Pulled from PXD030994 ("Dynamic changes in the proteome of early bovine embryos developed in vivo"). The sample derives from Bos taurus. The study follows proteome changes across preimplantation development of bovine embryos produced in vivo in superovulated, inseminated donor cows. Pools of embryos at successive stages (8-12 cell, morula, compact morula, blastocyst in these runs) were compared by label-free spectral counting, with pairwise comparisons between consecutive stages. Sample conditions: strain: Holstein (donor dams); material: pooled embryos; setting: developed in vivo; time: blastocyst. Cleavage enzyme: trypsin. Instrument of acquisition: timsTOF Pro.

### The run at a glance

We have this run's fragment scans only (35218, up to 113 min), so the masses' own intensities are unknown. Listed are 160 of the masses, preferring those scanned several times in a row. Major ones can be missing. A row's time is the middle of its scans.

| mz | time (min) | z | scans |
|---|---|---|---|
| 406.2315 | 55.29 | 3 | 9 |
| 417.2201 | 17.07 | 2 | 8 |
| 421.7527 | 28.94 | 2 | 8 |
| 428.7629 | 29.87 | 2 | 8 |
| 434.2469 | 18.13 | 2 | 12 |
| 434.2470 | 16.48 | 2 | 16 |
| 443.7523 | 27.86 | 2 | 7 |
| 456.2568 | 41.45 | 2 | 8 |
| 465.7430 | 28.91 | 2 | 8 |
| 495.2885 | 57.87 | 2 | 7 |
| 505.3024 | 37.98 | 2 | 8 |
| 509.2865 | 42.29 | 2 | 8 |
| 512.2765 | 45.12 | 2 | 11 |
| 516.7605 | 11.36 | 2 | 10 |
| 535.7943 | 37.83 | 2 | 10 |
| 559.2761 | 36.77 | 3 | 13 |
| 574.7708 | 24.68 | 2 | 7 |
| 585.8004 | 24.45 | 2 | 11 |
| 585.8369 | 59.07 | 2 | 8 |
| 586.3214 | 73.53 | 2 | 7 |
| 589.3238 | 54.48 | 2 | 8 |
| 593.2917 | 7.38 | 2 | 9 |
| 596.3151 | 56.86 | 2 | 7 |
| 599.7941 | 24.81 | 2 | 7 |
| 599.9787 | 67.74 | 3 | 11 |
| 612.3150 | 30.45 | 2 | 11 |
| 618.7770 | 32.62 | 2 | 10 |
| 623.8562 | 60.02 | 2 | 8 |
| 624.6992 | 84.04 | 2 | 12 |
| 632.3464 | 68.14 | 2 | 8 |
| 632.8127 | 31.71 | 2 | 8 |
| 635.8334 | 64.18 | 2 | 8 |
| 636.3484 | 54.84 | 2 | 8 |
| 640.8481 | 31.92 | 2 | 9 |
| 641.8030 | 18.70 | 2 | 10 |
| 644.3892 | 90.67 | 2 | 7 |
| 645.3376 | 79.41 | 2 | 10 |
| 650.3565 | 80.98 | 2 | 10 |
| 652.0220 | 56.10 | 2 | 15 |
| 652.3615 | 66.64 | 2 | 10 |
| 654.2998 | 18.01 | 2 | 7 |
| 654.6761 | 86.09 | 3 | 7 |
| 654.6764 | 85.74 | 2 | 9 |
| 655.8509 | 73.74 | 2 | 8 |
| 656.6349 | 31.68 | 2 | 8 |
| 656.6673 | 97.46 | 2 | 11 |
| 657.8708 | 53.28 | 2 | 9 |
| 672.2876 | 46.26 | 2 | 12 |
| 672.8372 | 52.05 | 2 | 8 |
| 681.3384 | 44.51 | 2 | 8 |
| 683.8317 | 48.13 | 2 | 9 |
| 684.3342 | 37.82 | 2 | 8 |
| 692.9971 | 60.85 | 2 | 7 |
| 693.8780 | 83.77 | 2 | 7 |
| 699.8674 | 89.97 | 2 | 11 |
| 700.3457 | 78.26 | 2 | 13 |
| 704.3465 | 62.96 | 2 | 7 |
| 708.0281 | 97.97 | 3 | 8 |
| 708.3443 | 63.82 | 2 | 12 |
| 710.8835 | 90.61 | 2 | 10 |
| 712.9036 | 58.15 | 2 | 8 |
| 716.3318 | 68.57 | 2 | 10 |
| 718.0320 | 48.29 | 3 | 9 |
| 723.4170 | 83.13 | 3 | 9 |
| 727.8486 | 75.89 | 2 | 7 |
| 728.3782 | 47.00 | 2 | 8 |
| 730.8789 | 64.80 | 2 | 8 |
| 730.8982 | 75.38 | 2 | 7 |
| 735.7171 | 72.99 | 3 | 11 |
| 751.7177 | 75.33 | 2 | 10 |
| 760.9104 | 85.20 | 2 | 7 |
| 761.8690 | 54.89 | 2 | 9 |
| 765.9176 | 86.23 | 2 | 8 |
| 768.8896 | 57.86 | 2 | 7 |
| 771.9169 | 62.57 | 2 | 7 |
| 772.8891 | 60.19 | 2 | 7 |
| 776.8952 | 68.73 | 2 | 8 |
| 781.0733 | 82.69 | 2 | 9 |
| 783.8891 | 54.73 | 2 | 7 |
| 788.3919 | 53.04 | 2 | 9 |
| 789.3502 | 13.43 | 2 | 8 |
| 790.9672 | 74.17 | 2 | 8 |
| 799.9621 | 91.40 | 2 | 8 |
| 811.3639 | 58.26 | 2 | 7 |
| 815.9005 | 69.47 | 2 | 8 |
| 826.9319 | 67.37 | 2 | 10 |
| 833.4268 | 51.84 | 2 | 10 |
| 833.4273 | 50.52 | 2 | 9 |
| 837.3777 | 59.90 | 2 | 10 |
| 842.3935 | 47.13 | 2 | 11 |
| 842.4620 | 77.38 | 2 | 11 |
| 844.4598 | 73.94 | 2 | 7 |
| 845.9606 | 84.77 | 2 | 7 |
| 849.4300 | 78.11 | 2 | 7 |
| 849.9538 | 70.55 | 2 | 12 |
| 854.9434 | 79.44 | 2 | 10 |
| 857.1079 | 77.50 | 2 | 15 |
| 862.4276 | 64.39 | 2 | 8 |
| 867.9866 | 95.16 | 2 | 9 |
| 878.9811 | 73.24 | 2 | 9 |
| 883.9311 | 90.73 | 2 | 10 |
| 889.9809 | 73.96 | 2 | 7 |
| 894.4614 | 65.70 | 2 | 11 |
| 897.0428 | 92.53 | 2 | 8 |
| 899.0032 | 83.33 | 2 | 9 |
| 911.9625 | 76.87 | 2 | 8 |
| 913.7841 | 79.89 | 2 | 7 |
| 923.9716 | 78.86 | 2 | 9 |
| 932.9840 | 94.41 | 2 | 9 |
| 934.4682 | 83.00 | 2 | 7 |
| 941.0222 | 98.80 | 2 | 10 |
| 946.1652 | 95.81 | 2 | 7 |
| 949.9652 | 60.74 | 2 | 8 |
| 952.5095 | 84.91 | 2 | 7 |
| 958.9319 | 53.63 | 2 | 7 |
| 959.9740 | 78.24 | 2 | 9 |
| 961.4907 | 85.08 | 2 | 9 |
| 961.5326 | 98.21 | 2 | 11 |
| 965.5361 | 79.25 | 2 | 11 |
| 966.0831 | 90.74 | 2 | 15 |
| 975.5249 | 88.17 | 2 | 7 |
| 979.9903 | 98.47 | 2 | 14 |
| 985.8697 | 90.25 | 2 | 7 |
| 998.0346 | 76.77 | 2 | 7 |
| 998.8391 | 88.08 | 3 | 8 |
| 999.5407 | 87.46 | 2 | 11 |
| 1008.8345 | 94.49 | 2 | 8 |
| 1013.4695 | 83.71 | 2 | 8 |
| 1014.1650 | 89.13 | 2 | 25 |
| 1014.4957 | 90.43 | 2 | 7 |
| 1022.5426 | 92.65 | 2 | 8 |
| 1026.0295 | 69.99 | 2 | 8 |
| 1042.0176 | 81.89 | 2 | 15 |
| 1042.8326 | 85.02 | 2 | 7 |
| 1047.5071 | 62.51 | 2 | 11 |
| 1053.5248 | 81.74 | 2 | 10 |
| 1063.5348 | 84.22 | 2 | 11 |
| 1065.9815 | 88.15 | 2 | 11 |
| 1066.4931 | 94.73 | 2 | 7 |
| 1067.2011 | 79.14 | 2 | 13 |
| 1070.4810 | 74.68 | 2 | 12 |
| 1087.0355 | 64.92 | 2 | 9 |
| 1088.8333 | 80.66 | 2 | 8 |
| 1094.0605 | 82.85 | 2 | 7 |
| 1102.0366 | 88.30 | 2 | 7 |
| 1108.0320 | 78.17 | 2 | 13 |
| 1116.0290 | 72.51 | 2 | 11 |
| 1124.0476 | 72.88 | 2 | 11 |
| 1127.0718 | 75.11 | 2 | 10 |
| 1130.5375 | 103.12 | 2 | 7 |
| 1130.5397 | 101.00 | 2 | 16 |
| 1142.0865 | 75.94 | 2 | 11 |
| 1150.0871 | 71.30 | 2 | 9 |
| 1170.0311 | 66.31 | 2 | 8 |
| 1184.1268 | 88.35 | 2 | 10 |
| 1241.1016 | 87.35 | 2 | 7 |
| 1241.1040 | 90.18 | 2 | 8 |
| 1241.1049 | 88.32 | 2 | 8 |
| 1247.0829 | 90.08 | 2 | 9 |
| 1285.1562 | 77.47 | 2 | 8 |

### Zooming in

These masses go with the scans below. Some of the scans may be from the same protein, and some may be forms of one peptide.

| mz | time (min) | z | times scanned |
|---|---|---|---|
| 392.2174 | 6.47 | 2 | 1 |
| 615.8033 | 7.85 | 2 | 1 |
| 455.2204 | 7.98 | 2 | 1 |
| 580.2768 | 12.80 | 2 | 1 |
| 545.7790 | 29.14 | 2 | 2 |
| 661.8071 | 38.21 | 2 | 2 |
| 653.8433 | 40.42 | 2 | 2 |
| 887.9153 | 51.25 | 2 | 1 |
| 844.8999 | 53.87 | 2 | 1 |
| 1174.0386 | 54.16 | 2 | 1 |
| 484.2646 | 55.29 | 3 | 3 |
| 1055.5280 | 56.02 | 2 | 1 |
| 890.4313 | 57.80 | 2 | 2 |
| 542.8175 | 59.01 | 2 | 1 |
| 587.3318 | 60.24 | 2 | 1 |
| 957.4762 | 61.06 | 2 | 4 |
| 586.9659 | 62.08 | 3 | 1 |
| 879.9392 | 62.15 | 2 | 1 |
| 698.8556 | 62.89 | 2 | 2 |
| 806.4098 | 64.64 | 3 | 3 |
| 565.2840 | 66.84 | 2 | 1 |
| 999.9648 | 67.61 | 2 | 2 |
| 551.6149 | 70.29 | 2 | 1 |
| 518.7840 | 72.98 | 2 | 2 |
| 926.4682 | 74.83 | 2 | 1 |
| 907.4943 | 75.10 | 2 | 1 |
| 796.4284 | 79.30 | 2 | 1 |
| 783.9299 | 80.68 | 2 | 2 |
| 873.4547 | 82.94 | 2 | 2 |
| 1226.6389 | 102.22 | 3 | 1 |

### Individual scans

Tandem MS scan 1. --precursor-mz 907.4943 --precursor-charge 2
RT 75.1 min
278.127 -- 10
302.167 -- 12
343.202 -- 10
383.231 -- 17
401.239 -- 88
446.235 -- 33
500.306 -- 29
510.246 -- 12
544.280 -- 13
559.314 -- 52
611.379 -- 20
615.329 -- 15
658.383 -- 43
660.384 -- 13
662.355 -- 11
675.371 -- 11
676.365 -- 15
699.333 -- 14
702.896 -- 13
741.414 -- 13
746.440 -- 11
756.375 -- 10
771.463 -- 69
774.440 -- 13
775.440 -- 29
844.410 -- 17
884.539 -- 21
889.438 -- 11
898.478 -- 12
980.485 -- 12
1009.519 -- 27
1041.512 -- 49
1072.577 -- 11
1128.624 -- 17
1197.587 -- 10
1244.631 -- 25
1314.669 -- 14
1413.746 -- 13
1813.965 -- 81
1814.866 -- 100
Possible sequences:
1) LSTVVDADEIIVLNQGK, 99%
Fragment assignments: y4 at 446.24, y5 at 559.31, y6 at 658.38, y7 at 771.46, y8 at 884.54, y10 at 1128.62, y12 at 1314.67, y13 at 1413.75, b3 at 302.17, b4 at 401.24, b5 at 500.31, b6 at 615.33, b4-18 at 383.23, precursor-18^2 at 898.48, precursor at 1813.97

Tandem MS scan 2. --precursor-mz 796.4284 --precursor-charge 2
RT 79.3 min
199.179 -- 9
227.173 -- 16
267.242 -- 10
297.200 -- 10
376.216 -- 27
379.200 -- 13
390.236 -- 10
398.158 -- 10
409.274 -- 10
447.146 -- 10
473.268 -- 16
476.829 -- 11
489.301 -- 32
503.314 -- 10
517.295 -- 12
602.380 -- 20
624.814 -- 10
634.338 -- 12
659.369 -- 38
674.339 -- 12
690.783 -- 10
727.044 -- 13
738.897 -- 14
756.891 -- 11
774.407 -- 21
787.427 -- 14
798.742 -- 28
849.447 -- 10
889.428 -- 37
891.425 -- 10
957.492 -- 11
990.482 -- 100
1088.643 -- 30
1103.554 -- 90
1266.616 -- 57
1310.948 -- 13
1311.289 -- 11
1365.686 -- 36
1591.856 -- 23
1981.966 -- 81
Possible sequences:
1) LLVYITDDNLLSGR, 90%
Fragment assignments: y6 at 659.37, y7 at 774.41, y8 at 889.43, y9 at 990.48, y10 at 1103.55, y11 at 1266.62, y12 at 1365.69, b2 at 227.17, b4 at 489.30, b5 at 602.38, y11-18^2 at 624.81, y12-18^2 at 674.34, a2 at 199.18, precursor-18^2 at 787.43, precursor at 1591.86

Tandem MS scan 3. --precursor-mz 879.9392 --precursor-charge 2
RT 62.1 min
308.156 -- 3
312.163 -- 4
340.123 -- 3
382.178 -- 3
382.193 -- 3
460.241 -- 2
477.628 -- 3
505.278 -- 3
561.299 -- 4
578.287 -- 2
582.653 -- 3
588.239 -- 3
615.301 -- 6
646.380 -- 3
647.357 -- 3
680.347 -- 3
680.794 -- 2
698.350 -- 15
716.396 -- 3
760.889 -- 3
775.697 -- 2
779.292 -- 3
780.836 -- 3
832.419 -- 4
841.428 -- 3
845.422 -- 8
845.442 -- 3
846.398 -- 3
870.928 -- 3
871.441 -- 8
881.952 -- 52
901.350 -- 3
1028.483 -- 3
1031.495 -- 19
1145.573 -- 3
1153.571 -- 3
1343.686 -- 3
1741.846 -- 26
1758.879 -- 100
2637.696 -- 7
Possible sequences:
1) QVTSAQLWFHTGLDR, 90%
Fragment assignments: y4 at 460.24, y5 at 561.30, y6 at 698.35, y7 at 845.42, y8 at 1031.50, y11 at 1343.69, b6 at 615.30, y6-18 at 680.35, precursor-18^2 at 870.93, precursor-17^2 at 871.44, precursor at 1758.88

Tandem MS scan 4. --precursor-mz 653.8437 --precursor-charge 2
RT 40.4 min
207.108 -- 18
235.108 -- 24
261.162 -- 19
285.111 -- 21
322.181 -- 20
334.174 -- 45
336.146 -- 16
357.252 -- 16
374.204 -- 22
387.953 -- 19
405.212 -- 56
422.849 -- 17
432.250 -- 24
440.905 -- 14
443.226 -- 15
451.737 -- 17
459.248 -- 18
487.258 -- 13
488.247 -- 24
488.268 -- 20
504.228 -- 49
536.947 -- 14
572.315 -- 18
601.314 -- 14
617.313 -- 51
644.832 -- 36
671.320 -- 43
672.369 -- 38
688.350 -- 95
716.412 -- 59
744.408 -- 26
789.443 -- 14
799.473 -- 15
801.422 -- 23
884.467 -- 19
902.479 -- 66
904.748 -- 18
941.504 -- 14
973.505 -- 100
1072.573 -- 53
Possible sequences:
1) FSVEQGITRNR, 90%
Fragment assignments: y6 at 716.41, y8 at 973.51, y8^2 at 487.26, y9 at 1072.57, b2 at 235.11, b3 at 334.17, a2 at 207.11, precursor-18^2 at 644.83

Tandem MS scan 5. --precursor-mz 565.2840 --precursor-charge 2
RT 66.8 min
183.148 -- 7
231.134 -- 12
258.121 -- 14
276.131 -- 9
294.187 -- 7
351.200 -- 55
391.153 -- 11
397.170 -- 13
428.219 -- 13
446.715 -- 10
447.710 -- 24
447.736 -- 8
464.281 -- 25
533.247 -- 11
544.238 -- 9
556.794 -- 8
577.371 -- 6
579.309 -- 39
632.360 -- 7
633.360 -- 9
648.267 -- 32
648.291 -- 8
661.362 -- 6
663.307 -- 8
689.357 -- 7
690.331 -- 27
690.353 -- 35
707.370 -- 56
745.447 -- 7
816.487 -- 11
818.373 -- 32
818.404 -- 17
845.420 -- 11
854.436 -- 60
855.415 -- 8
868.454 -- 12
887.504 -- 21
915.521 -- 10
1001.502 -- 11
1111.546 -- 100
Possible sequences:
1) QFFQDIGFK, 99%
Fragment assignments: y3 at 351.20, y4 at 464.28, y5 at 579.31, y6 at 707.37, y7 at 854.44, y8 at 1001.50, b2 at 276.13, y6-18 at 689.36, y6-17 at 690.35, b2-18 at 258.12, b4-18 at 533.25, b5-18 at 648.27, b7-18 at 818.37

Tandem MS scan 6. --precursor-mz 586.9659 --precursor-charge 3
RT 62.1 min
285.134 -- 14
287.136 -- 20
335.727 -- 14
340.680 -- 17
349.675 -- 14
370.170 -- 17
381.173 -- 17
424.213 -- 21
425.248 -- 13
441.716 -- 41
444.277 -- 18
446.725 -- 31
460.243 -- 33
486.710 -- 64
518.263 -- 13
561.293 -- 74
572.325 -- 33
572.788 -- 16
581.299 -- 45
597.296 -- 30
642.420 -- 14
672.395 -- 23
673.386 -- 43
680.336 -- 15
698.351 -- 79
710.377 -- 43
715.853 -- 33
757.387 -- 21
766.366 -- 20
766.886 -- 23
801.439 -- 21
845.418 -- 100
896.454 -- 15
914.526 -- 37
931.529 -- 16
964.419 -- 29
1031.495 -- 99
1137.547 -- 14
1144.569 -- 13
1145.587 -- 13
The same neutral mass as scan 3, in a different charge state and at about the same time. The peaks in common include scan 3's y4, y5, y6, y7 and y8.
Possible sequences:
1) QVTSAQLWFHTGLDR, 99%
Fragment assignments: y4 at 460.24, y5 at 561.29, y6 at 698.35, y6^2 at 349.68, y7 at 845.42, y8 at 1031.50, y9 at 1144.57, y9^2 at 572.79, y12^2 at 715.85, y6-18 at 680.34, b6-18 at 597.30, b7-18 at 710.38, b8-18 at 896.45, FH internal at 285.13

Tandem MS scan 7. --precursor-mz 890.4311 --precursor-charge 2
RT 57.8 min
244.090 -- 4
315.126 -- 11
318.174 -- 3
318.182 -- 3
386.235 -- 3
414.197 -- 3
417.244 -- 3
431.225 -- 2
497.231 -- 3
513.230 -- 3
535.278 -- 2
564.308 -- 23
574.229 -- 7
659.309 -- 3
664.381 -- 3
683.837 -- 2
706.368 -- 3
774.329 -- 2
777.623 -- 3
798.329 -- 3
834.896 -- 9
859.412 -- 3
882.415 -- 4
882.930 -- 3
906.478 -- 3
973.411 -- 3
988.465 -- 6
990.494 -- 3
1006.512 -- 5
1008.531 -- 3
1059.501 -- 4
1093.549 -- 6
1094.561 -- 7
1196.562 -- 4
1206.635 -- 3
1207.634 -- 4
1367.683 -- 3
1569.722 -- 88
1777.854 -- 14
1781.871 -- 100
Possible sequences:
1) DQAVC[Carbamidomethyl]ISTNGAVFVNGK, 99%
Fragment assignments: y3 at 318.17, y4 at 417.24, y5 at 564.31, y10 at 1006.51, y11 at 1093.55, y12 at 1206.64, y13^2 at 683.84, b2 at 244.09, b3 at 315.13, b4 at 414.20, b5 at 574.23, b7 at 774.33, y11 isotope at 1094.56, y12 isotope at 1207.63

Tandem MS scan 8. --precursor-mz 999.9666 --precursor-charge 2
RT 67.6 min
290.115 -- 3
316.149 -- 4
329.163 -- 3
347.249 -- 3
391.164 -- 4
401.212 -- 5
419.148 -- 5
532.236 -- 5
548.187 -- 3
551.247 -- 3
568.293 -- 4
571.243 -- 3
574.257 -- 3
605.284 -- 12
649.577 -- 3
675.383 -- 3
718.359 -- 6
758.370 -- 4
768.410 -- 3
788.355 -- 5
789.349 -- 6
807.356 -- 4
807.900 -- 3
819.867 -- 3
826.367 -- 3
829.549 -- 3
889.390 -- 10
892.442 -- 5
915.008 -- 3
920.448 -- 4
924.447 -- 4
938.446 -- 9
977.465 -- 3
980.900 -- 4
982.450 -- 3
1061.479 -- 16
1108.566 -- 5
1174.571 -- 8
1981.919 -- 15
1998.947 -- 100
Possible sequences:
1) EGSYLFQLTATGSDQPER, 90%
Fragment assignments: y3 at 401.21, y7 at 788.36, y8 at 889.39, y10 at 1061.48, y11 at 1174.57, b8 at 938.45, b4-18 at 419.15, b5-18 at 532.24, b7-18 at 807.36, b8-18 at 920.45

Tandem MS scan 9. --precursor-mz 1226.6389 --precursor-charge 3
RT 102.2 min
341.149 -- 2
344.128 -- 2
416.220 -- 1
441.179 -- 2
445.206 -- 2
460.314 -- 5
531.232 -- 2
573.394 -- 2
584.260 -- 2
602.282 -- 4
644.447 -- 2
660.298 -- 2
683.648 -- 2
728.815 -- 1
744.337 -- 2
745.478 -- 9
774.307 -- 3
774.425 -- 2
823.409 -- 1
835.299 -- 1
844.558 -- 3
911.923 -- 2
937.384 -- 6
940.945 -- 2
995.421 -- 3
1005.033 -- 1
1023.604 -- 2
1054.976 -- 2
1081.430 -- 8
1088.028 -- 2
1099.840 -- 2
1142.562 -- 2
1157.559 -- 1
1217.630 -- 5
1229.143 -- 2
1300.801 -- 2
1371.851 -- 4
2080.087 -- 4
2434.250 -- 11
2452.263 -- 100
Possible sequences: not identified

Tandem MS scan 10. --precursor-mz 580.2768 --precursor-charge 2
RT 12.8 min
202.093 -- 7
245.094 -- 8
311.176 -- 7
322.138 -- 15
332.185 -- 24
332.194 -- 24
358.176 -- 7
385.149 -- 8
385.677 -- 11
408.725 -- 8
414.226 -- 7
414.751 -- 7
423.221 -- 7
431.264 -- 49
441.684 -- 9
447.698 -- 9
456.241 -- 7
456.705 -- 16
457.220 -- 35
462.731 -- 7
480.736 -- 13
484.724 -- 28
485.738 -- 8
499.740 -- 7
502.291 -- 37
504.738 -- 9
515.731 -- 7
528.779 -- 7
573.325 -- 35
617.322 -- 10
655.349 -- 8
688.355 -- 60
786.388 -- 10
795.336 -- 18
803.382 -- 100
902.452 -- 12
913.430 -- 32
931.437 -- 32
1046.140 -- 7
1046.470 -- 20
Possible sequences:
1) LDQDDAAVNAK, 99%
Fragment assignments: y3 at 332.19, y4 at 431.26, y5 at 502.29, y6 at 573.33, y7 at 688.36, y8 at 803.38, y9 at 931.44, y10 at 1046.47, y4-17 at 414.23, y9-18 at 913.43, y9-18^2 at 457.22

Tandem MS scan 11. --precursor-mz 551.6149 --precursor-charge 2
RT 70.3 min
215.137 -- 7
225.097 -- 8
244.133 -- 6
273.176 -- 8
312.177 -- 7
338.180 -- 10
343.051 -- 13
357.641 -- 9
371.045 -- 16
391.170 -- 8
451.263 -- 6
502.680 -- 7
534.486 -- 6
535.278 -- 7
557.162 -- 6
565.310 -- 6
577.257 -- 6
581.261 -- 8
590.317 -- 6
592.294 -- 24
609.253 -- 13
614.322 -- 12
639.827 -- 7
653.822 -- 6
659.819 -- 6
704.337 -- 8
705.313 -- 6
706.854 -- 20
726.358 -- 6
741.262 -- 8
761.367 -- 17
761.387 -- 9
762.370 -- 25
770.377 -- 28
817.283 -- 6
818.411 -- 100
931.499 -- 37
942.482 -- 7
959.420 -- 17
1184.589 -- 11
Possible sequences: unidentified

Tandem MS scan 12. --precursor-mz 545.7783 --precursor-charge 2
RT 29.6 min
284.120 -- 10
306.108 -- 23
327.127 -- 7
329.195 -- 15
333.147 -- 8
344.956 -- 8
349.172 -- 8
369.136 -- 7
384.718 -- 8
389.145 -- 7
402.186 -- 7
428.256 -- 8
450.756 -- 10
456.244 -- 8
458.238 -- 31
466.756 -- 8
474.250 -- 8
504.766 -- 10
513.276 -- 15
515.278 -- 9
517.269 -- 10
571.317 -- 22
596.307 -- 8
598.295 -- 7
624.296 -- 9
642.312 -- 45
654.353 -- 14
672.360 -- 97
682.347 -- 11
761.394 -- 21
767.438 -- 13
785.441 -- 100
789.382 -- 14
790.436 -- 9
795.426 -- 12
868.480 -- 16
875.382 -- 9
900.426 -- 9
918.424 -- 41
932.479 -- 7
Possible sequences:
1) GTM[Oxidation]ITIEGPR, 99%
Fragment assignments: y3 at 329.20, y4 at 458.24, y5 at 571.32, y6 at 672.36, y7 at 785.44, y8 at 932.48, y8^2 at 466.76, y9^2 at 517.27, b3 at 306.11, y6-18 at 654.35, y7-18 at 767.44, y7-17^2 at 384.72, y8-64 at 868.48, b5-64 at 456.24, EGP internal at 284.12

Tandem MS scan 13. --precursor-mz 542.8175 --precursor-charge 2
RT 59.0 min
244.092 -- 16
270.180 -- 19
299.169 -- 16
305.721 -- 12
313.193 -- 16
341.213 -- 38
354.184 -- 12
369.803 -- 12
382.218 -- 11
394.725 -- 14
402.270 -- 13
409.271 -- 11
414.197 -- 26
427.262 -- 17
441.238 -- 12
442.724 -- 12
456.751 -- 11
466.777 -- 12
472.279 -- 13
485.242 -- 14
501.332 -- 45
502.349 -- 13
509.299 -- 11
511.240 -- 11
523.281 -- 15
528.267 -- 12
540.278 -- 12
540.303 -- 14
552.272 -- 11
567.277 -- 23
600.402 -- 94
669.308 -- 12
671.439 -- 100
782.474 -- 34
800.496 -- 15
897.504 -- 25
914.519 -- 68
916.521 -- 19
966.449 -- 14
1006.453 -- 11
Possible sequences:
1) GIDQAVVAALK, 99%
Fragment assignments: y4 at 402.27, y5 at 501.33, y6 at 600.40, y7 at 671.44, y9 at 914.52, b4 at 414.20, b5 at 485.24, y8-17 at 782.47, y9-17 at 897.50, b6-17 at 567.28, DQ internal at 244.09, AVV internal at 270.18, QAV internal at 299.17, AVVA internal at 341.21

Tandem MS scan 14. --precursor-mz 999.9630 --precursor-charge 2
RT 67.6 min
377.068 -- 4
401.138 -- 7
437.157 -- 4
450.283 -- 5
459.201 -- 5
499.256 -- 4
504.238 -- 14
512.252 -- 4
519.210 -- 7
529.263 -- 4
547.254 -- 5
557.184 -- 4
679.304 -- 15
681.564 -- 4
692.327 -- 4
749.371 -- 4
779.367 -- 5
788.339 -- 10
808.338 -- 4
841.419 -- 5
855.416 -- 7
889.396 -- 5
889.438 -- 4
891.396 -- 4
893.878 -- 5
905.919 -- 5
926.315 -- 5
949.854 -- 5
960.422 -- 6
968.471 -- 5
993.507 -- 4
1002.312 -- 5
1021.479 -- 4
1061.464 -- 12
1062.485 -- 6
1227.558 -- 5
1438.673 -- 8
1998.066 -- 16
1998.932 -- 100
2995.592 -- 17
Possible sequences:
1) EGSYLFQLTATGSDQPER, 60%
Fragment assignments: y4 at 529.26, y7 at 788.34, y8 at 889.40, y9 at 960.42, y4-17 at 512.25, b6-18 at 679.30, b7-17 at 808.34, b9-18 at 1021.48, precursor at 1998.93

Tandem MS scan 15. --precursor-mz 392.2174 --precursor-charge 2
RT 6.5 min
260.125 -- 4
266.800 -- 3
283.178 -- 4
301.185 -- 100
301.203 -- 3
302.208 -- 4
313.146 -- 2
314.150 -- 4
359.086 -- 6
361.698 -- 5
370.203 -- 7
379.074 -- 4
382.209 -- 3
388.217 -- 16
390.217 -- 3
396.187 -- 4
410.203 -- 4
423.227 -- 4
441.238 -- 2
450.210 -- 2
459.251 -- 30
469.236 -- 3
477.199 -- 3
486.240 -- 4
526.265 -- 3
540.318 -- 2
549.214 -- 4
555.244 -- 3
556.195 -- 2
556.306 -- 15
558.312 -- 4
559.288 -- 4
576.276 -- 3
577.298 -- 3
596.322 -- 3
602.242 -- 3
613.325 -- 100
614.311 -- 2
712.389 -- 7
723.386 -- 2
Possible sequences: unassigned

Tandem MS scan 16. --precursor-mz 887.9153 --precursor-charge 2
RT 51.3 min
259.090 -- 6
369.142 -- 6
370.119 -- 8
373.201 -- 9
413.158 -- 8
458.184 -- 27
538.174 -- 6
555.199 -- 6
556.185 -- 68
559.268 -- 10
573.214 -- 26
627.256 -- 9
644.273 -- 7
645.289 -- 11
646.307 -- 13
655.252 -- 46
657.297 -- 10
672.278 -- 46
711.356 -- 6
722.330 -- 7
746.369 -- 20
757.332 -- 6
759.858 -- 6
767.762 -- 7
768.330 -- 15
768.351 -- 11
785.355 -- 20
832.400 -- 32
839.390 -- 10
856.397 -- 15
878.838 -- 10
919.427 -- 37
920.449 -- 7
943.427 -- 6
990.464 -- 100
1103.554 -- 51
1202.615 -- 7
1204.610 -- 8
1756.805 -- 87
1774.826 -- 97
Possible sequences:
1) QEEADVLASSVSDAEPK, 99%
Fragment assignments: y3 at 373.20, y5 at 559.27, y8 at 832.40, y9 at 919.43, y10 at 990.46, y11 at 1103.55, y12 at 1202.62, b4 at 458.18, b5 at 573.21, b6 at 672.28, b7 at 785.36, b8 at 856.40, b9 at 943.43, b3-17 at 370.12, b5-18 at 555.20, b5-17 at 556.19, b6-17 at 655.25, b7-17 at 768.33, precursor at 1774.83, EE internal at 259.09

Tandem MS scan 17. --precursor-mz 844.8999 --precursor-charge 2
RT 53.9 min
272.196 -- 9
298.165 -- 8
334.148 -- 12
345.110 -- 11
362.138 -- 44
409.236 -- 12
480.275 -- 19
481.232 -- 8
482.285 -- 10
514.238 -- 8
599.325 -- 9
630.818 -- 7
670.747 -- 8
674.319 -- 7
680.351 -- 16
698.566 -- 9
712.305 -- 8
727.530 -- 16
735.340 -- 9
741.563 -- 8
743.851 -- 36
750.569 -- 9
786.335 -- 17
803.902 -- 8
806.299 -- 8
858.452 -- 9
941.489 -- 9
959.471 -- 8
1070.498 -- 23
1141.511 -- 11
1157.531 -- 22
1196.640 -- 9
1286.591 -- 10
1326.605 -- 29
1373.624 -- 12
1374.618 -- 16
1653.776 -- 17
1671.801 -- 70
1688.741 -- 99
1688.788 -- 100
Possible sequences:
1) TTLSESENFEAAVYK, 99%
Fragment assignments: y3 at 409.24, y4 at 480.28, y6 at 680.35, y8 at 941.49, y9 at 1070.50, y10 at 1157.53, y11 at 1286.59, y12 at 1373.62, y13^2 at 743.85, y13-17^2 at 735.34, b5-18 at 514.24, precursor at 1688.79, y12 isotope at 1374.62

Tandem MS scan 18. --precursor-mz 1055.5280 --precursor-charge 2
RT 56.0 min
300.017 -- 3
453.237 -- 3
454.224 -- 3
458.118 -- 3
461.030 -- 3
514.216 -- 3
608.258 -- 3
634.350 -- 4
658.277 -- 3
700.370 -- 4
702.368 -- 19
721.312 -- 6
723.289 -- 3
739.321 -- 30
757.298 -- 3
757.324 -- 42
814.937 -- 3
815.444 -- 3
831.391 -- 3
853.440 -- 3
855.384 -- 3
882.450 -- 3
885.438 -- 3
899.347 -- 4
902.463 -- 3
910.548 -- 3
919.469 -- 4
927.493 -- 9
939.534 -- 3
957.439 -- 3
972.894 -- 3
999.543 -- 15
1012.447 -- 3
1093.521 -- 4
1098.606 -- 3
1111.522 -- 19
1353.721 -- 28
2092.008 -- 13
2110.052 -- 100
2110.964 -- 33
Possible sequences:
1) EEPQSSVPSAVPSLPAGSGVSK, 60%
Fragment assignments: y8 at 702.37, y9 at 815.44, y11 at 999.54, y12 at 1098.61, y15 at 1353.72, b6 at 658.28, b7 at 757.32, b10 at 1012.45, b11 at 1111.52, b7-18 at 739.32, b11-18 at 1093.52, precursor at 2110.05

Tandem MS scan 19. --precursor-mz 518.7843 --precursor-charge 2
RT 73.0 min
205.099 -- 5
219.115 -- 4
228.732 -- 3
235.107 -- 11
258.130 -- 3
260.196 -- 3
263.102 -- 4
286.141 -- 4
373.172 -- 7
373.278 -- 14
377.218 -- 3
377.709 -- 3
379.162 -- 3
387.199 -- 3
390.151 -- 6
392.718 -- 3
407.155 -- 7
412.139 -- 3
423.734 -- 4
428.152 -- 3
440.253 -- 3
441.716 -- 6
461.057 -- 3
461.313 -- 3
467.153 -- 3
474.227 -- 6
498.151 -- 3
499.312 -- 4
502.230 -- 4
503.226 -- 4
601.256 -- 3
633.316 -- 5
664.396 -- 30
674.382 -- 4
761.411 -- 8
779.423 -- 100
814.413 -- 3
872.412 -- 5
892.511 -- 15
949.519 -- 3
Possible sequences:
1) SGIDFGSLLK, 99%
Fragment assignments: y2 at 260.20, y3 at 373.28, y6 at 664.40, y7 at 779.42, y8 at 892.51, y9 at 949.52, b4 at 373.17, y5-18 at 499.31, y7-18 at 761.41, b5-18 at 502.23, DF-28 internal at 235.11, DF internal at 263.10, DFGS internal at 407.16

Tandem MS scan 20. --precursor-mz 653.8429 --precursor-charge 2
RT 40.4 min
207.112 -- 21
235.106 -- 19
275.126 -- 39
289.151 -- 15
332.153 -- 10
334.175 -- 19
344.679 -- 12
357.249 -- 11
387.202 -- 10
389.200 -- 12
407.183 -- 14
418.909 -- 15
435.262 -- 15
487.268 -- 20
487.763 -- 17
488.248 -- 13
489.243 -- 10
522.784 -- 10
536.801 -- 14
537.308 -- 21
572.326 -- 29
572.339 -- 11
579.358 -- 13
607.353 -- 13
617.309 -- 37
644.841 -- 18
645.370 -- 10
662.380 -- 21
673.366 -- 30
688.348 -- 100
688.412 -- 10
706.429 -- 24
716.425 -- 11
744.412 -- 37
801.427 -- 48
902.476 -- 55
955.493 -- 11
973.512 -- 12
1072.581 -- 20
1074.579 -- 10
The same precursor as scan 4 and at about the same time. Recurring here: that scan's b2, b3, y8 and y9.
Possible sequences:
1) FSVEQGITRNR, 90%
Fragment assignments: y8 at 973.51, y9 at 1072.58, b2 at 235.11, b3 at 334.18, y8-18 at 955.49, a2 at 207.11, precursor-18^2 at 644.84

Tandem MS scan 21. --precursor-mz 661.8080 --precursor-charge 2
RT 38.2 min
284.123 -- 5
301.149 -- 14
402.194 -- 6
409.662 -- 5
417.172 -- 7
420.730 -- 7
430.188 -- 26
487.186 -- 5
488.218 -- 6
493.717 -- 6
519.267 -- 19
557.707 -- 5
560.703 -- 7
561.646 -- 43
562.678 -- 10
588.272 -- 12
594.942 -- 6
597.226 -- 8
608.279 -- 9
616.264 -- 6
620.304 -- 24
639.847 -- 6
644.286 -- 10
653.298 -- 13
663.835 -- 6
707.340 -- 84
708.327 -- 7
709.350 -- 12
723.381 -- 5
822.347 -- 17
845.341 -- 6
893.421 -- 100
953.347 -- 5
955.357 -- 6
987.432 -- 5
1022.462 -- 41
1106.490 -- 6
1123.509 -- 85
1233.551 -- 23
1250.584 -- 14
Possible sequences:
1) AQTEWSTGTWR, 99%
Fragment assignments: y4 at 519.27, y5 at 620.30, y6 at 707.34, y7 at 893.42, y8 at 1022.46, y9 at 1123.51, b3 at 301.15, b4 at 430.19, b5 at 616.26, y9-17 at 1106.49, y10-18 at 1233.55, b3-17 at 284.12, a4 at 402.19, a5 at 588.27, precursor-17^2 at 653.30, TEW internal at 417.17

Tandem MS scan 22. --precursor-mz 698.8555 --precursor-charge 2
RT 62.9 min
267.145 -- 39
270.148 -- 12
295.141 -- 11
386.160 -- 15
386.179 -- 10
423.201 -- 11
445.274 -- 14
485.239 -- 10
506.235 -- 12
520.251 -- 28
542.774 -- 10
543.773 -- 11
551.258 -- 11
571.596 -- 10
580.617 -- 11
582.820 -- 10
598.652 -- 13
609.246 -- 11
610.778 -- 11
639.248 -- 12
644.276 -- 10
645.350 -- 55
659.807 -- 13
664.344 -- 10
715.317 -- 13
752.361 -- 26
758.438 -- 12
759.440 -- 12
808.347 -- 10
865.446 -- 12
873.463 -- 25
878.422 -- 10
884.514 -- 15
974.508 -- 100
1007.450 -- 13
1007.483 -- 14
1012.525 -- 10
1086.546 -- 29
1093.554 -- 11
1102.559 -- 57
Possible sequences:
1) FFQTDIAENALK, 99%
Fragment assignments: y4 at 445.27, y6 at 645.35, y7 at 758.44, y8 at 873.46, y9 at 974.51, y10 at 1102.56, b2 at 295.14, b3 at 423.20, b6 at 752.36, y10-18^2 at 542.77, b4-18 at 506.24, a2 at 267.15

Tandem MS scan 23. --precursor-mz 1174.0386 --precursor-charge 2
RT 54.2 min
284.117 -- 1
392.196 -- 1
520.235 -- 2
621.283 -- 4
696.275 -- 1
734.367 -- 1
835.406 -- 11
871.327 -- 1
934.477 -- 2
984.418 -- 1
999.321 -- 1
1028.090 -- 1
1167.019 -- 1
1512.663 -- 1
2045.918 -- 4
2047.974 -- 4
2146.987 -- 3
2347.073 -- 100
Possible sequences:
1) EATPEGQDTENIQVTLTEESR, 90%
Fragment assignments: y4 at 520.24, y5 at 621.28, y6 at 734.37, y7 at 835.41, y8 at 934.48, y18 at 2045.92, y19 at 2146.99, b14 at 1512.66, b3-18 at 284.12, b7-17 at 696.28, precursor at 2347.07

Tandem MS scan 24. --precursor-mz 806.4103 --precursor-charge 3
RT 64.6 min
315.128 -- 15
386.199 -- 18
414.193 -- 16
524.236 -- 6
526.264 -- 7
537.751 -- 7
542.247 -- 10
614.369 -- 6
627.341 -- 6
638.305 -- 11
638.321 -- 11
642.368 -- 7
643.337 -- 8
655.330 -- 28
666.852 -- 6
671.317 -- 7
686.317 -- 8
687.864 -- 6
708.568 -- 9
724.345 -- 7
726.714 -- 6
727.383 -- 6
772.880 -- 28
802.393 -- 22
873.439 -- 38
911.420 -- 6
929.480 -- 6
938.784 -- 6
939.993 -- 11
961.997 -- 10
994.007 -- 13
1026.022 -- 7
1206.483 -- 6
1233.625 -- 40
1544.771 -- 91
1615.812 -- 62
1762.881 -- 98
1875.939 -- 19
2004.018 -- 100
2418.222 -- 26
Possible sequences:
1) GGAEVQIFAPDVPQM[Oxidation]HVIDHIK, 90%
Fragment assignments: y10 at 1233.63, y11^2 at 666.85, y13 at 1544.77, y13^2 at 772.88, y14 at 1615.81, y15 at 1762.88, y16 at 1875.94, y17 at 2004.02, b4 at 315.13, b5 at 414.19, b6 at 542.25, b7 at 655.33, b8 at 802.39, b9 at 873.44, y16-18^2 at 929.48, y17-17^2 at 994.01, b6-18 at 524.24, b7-17 at 638.31, a5 at 386.20, a7 at 627.34

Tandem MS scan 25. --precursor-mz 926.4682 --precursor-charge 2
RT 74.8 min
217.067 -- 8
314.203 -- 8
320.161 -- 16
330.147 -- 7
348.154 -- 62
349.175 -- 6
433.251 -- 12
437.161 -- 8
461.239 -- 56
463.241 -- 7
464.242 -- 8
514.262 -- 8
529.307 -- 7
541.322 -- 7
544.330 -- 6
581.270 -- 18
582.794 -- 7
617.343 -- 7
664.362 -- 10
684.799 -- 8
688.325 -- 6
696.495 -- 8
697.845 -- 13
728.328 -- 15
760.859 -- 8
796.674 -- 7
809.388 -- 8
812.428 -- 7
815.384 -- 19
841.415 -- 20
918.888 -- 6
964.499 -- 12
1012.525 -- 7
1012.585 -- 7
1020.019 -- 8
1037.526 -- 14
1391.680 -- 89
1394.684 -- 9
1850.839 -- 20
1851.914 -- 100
Possible sequences:
1) M[Oxidation]SIIPQEPVLFTGTM[Oxidation]R, 90%
Fragment assignments: y5 at 581.27, y6 at 728.33, y7 at 841.42, y9 at 1037.53, y12 at 1391.68, b3 at 348.15, b4 at 461.24, b7 at 815.38, b3-18 at 330.15, a3 at 320.16, precursor at 1851.91, SII internal at 314.20, PQEPVL internal at 664.36

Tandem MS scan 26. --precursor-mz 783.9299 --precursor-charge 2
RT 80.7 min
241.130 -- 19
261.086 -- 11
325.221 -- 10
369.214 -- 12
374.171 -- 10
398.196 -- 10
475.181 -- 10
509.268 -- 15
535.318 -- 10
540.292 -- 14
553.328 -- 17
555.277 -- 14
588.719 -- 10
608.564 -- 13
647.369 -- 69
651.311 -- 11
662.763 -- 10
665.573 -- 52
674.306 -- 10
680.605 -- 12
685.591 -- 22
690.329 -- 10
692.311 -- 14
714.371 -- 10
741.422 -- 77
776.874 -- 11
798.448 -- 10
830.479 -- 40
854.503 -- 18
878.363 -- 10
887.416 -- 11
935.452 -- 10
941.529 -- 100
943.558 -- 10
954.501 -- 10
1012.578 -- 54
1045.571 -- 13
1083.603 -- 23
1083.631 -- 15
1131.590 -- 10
Possible sequences:
1) WSPIAASLPELVQR, 90%
Fragment assignments: y6 at 741.42, y7 at 854.50, y8 at 941.53, y9 at 1012.58, y10 at 1083.60, y12^2 at 647.37, b5 at 555.28, PIAASL internal at 553.33

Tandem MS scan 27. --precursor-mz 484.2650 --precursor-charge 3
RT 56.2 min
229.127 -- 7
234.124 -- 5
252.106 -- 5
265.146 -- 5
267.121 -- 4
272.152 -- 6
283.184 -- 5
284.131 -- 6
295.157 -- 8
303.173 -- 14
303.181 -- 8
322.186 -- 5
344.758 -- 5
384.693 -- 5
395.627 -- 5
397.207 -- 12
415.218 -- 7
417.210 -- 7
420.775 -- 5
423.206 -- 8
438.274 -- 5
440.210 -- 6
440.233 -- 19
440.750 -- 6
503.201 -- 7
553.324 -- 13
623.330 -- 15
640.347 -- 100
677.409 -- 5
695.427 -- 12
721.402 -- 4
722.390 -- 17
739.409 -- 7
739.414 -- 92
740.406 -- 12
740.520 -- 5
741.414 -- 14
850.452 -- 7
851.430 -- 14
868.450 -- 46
Possible sequences:
1) AGGAAAAVAAAPRSPGR, 60%
Fragment assignments: y7 at 740.41, b9 at 640.35, y12-18^2 at 553.32

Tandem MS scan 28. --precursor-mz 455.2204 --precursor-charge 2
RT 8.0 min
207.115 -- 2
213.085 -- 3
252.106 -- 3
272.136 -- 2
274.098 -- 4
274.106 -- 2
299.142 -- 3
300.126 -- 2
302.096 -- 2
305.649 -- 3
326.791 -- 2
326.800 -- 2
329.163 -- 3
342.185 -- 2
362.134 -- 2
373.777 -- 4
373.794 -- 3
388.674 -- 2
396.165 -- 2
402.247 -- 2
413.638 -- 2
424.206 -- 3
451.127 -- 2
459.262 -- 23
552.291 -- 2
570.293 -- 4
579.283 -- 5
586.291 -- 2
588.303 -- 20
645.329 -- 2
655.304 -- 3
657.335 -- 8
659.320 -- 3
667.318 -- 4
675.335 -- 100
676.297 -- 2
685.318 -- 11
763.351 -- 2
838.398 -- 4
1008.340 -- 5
Possible sequences:
1) AYSEGINR, 99%
Fragment assignments: y4 at 459.26, y5 at 588.30, y6 at 675.34, y7 at 838.40, y5-18 at 570.29, y6-18^2 at 329.16, SEG internal at 274.10

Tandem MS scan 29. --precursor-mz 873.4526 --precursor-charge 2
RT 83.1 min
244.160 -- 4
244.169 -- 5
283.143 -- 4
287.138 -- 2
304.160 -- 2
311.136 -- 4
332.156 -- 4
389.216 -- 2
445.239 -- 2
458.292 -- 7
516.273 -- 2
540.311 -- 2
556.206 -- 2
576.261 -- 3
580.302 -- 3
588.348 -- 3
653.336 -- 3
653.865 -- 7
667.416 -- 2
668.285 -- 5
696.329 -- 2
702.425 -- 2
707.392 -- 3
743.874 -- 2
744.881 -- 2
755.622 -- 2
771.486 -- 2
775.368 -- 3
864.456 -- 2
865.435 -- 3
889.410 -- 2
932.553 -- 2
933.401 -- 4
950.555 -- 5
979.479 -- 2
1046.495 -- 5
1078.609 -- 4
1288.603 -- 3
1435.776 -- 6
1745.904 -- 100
Possible sequences:
1) FYEDLQHLLEITPK, 99%
Fragment assignments: y2 at 244.17, y4 at 458.29, y8 at 950.56, y9 at 1078.61, y11^2 at 653.87, y12 at 1435.78, b2 at 311.14, b5 at 668.29, b7 at 933.40, b8 at 1046.50, b10 at 1288.60, y8-18 at 932.55, a2 at 283.14, precursor-18^2 at 864.46, precursor at 1745.90

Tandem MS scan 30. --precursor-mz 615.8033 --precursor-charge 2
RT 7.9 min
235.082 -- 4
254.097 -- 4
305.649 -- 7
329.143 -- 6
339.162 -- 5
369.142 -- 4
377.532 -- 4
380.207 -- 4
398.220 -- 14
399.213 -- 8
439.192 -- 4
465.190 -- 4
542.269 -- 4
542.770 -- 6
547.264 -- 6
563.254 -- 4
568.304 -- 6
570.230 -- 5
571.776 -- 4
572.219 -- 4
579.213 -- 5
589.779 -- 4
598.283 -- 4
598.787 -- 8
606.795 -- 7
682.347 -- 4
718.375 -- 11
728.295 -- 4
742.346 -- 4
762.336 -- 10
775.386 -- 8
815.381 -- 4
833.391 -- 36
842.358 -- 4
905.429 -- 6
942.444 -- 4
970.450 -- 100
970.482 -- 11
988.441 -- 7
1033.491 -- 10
Possible sequences:
1) FIHDQTSASPK, 99%
Fragment assignments: y7 at 718.38, y8 at 833.39, y9 at 970.45, y10^2 at 542.27, b3 at 398.22, b6 at 742.35, y8-18 at 815.38, b3-18 at 380.21, precursor-18^2 at 606.80, y10^2 isotope at 542.77

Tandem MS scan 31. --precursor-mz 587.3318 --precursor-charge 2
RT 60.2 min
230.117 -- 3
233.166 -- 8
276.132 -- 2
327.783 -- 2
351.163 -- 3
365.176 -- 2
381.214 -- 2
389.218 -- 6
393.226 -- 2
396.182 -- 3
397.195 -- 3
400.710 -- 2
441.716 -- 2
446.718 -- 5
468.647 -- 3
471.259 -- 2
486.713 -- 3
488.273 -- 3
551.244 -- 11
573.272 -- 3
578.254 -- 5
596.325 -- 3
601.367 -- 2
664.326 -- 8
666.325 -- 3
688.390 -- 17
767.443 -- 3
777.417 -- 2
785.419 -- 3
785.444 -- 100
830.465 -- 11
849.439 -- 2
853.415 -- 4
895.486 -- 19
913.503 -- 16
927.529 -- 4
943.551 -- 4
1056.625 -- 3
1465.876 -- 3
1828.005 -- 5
Possible sequences:
1) LFQPSIELAR, 99%
Fragment assignments: y4 at 488.27, y5 at 601.37, y6 at 688.39, y7 at 785.44, y7^2 at 393.23, y8 at 913.50, b3 at 389.22, y4-17 at 471.26, y7-18 at 767.44, y8-18 at 895.49, a2 at 233.17, FQ internal at 276.13

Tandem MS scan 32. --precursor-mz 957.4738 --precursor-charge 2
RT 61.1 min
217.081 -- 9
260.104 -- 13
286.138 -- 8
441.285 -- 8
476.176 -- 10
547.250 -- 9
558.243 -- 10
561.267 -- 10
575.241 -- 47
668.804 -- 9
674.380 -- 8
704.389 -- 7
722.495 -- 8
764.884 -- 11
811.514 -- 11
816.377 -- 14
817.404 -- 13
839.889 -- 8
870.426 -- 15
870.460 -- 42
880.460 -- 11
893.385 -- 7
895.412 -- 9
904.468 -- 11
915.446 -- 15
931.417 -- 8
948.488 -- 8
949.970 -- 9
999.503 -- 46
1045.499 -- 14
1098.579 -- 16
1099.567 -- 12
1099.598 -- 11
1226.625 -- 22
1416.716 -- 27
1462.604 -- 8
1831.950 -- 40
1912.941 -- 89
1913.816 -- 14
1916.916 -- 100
Possible sequences:
1) VC[Carbamidomethyl]SEVLQVEPDNVNALK, 90%
Fragment assignments: y8 at 870.46, y9 at 999.50, y10 at 1098.58, y11 at 1226.63, b2 at 260.10, b4 at 476.18, b5 at 575.24, b7 at 816.38, b8 at 915.45, a5 at 547.25

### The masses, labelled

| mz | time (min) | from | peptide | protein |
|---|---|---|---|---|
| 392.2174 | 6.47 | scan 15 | not assigned | - |
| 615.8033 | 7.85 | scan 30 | FIHDQTSASPK | SLC25A1 |
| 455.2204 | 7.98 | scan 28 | AYSEGINR | CS |
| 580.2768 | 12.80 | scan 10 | LDQDDAAVNAK | LRRFIP1 |
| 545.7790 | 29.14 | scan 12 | GTM[Oxidation]ITIEGPR | MTAP |
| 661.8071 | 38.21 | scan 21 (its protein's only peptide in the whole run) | AQTEWSTGTWR | SCAMP4 (rests on one peptide) |
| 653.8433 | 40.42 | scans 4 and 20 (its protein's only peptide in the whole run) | FSVEQGITRNR | ZNF106 (rests on one peptide) |
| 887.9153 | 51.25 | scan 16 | QEEADVLASSVSDAEPK | CFDP2 |
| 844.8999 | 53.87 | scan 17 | TTLSESENFEAAVYK | NAAA |
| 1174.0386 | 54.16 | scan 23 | EATPEGQDTENIQVTLTEESR | Multidrug resistance-associated protein 4 (G3MW12) |
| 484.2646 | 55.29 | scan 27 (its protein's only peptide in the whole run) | AGGAAAAVAAAPRSPGR (uncertain) | IRS4, if the peptide is right (rests on one peptide) |
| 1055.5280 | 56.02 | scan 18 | EEPQSSVPSAVPSLPAGSGVSK (uncertain) | a variant or close relative of CFDP2, if the peptide is right |
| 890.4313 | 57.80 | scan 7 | DQAVC[Carbamidomethyl]ISTNGAVFVNGK | CRLF3 |
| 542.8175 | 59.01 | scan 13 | GIDQAVVAALK | GGT1 |
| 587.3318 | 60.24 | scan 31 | LFQPSIELAR | GGT1 |
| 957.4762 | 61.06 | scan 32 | VC[Carbamidomethyl]SEVLQVEPDNVNALK | DNAJC3 |
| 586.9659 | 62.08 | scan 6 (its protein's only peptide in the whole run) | QVTSAQLWFHTGLDR | INHA (rests on one peptide) |
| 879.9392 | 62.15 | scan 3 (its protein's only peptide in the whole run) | QVTSAQLWFHTGLDR | INHA (rests on one peptide) |
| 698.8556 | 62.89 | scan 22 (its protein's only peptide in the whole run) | FFQTDIAENALK | C13H20ORF7 (rests on one peptide) |
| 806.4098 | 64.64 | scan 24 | GGAEVQIFAPDVPQM[Oxidation]HVIDHIK | GATD3 |
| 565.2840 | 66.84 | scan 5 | QFFQDIGFK | PLA2G15 |
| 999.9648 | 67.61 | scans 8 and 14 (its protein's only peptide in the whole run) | EGSYLFQLTATGSDQPER | SPINT1 (rests on one peptide) |
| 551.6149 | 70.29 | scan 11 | not assigned | - |
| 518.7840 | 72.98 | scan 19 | SGIDFGSLLK | Multidrug resistance-associated protein 4 (G3MW12) |
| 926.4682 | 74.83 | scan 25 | M[Oxidation]SIIPQEPVLFTGTM[Oxidation]R | Multidrug resistance-associated protein 4 (G3MW12) |
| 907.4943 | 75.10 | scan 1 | LSTVVDADEIIVLNQGK | ABCB7 |
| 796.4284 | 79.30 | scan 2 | LLVYITDDNLLSGR | CDHR3 |
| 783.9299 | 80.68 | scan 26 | WSPIAASLPELVQR | DCTN2 |
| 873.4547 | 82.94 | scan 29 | FYEDLQHLLEITPK | CFDP2 |
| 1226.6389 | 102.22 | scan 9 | not assigned | - |

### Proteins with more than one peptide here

- Scans 13 and 31: 2 peptides of Glutathione hydrolase (GGT1, G3N2D8). These scans cover residues 155-164 and 517-527 of its 568 residues.
- Scans 16 and 29: 2 peptides of Craniofacial development protein 2 (CFDP2, O02751). These scans cover residues 106-122 and 360-373 of its 592 residues. Scan 18 may belong here too.
- Scans 19, 23 and 25: 3 peptides of Multidrug resistance-associated protein 4 (LOC515333, G3MW12). These scans cover residues 623-632, 671-691 and 1080-1095 of its 1288 residues.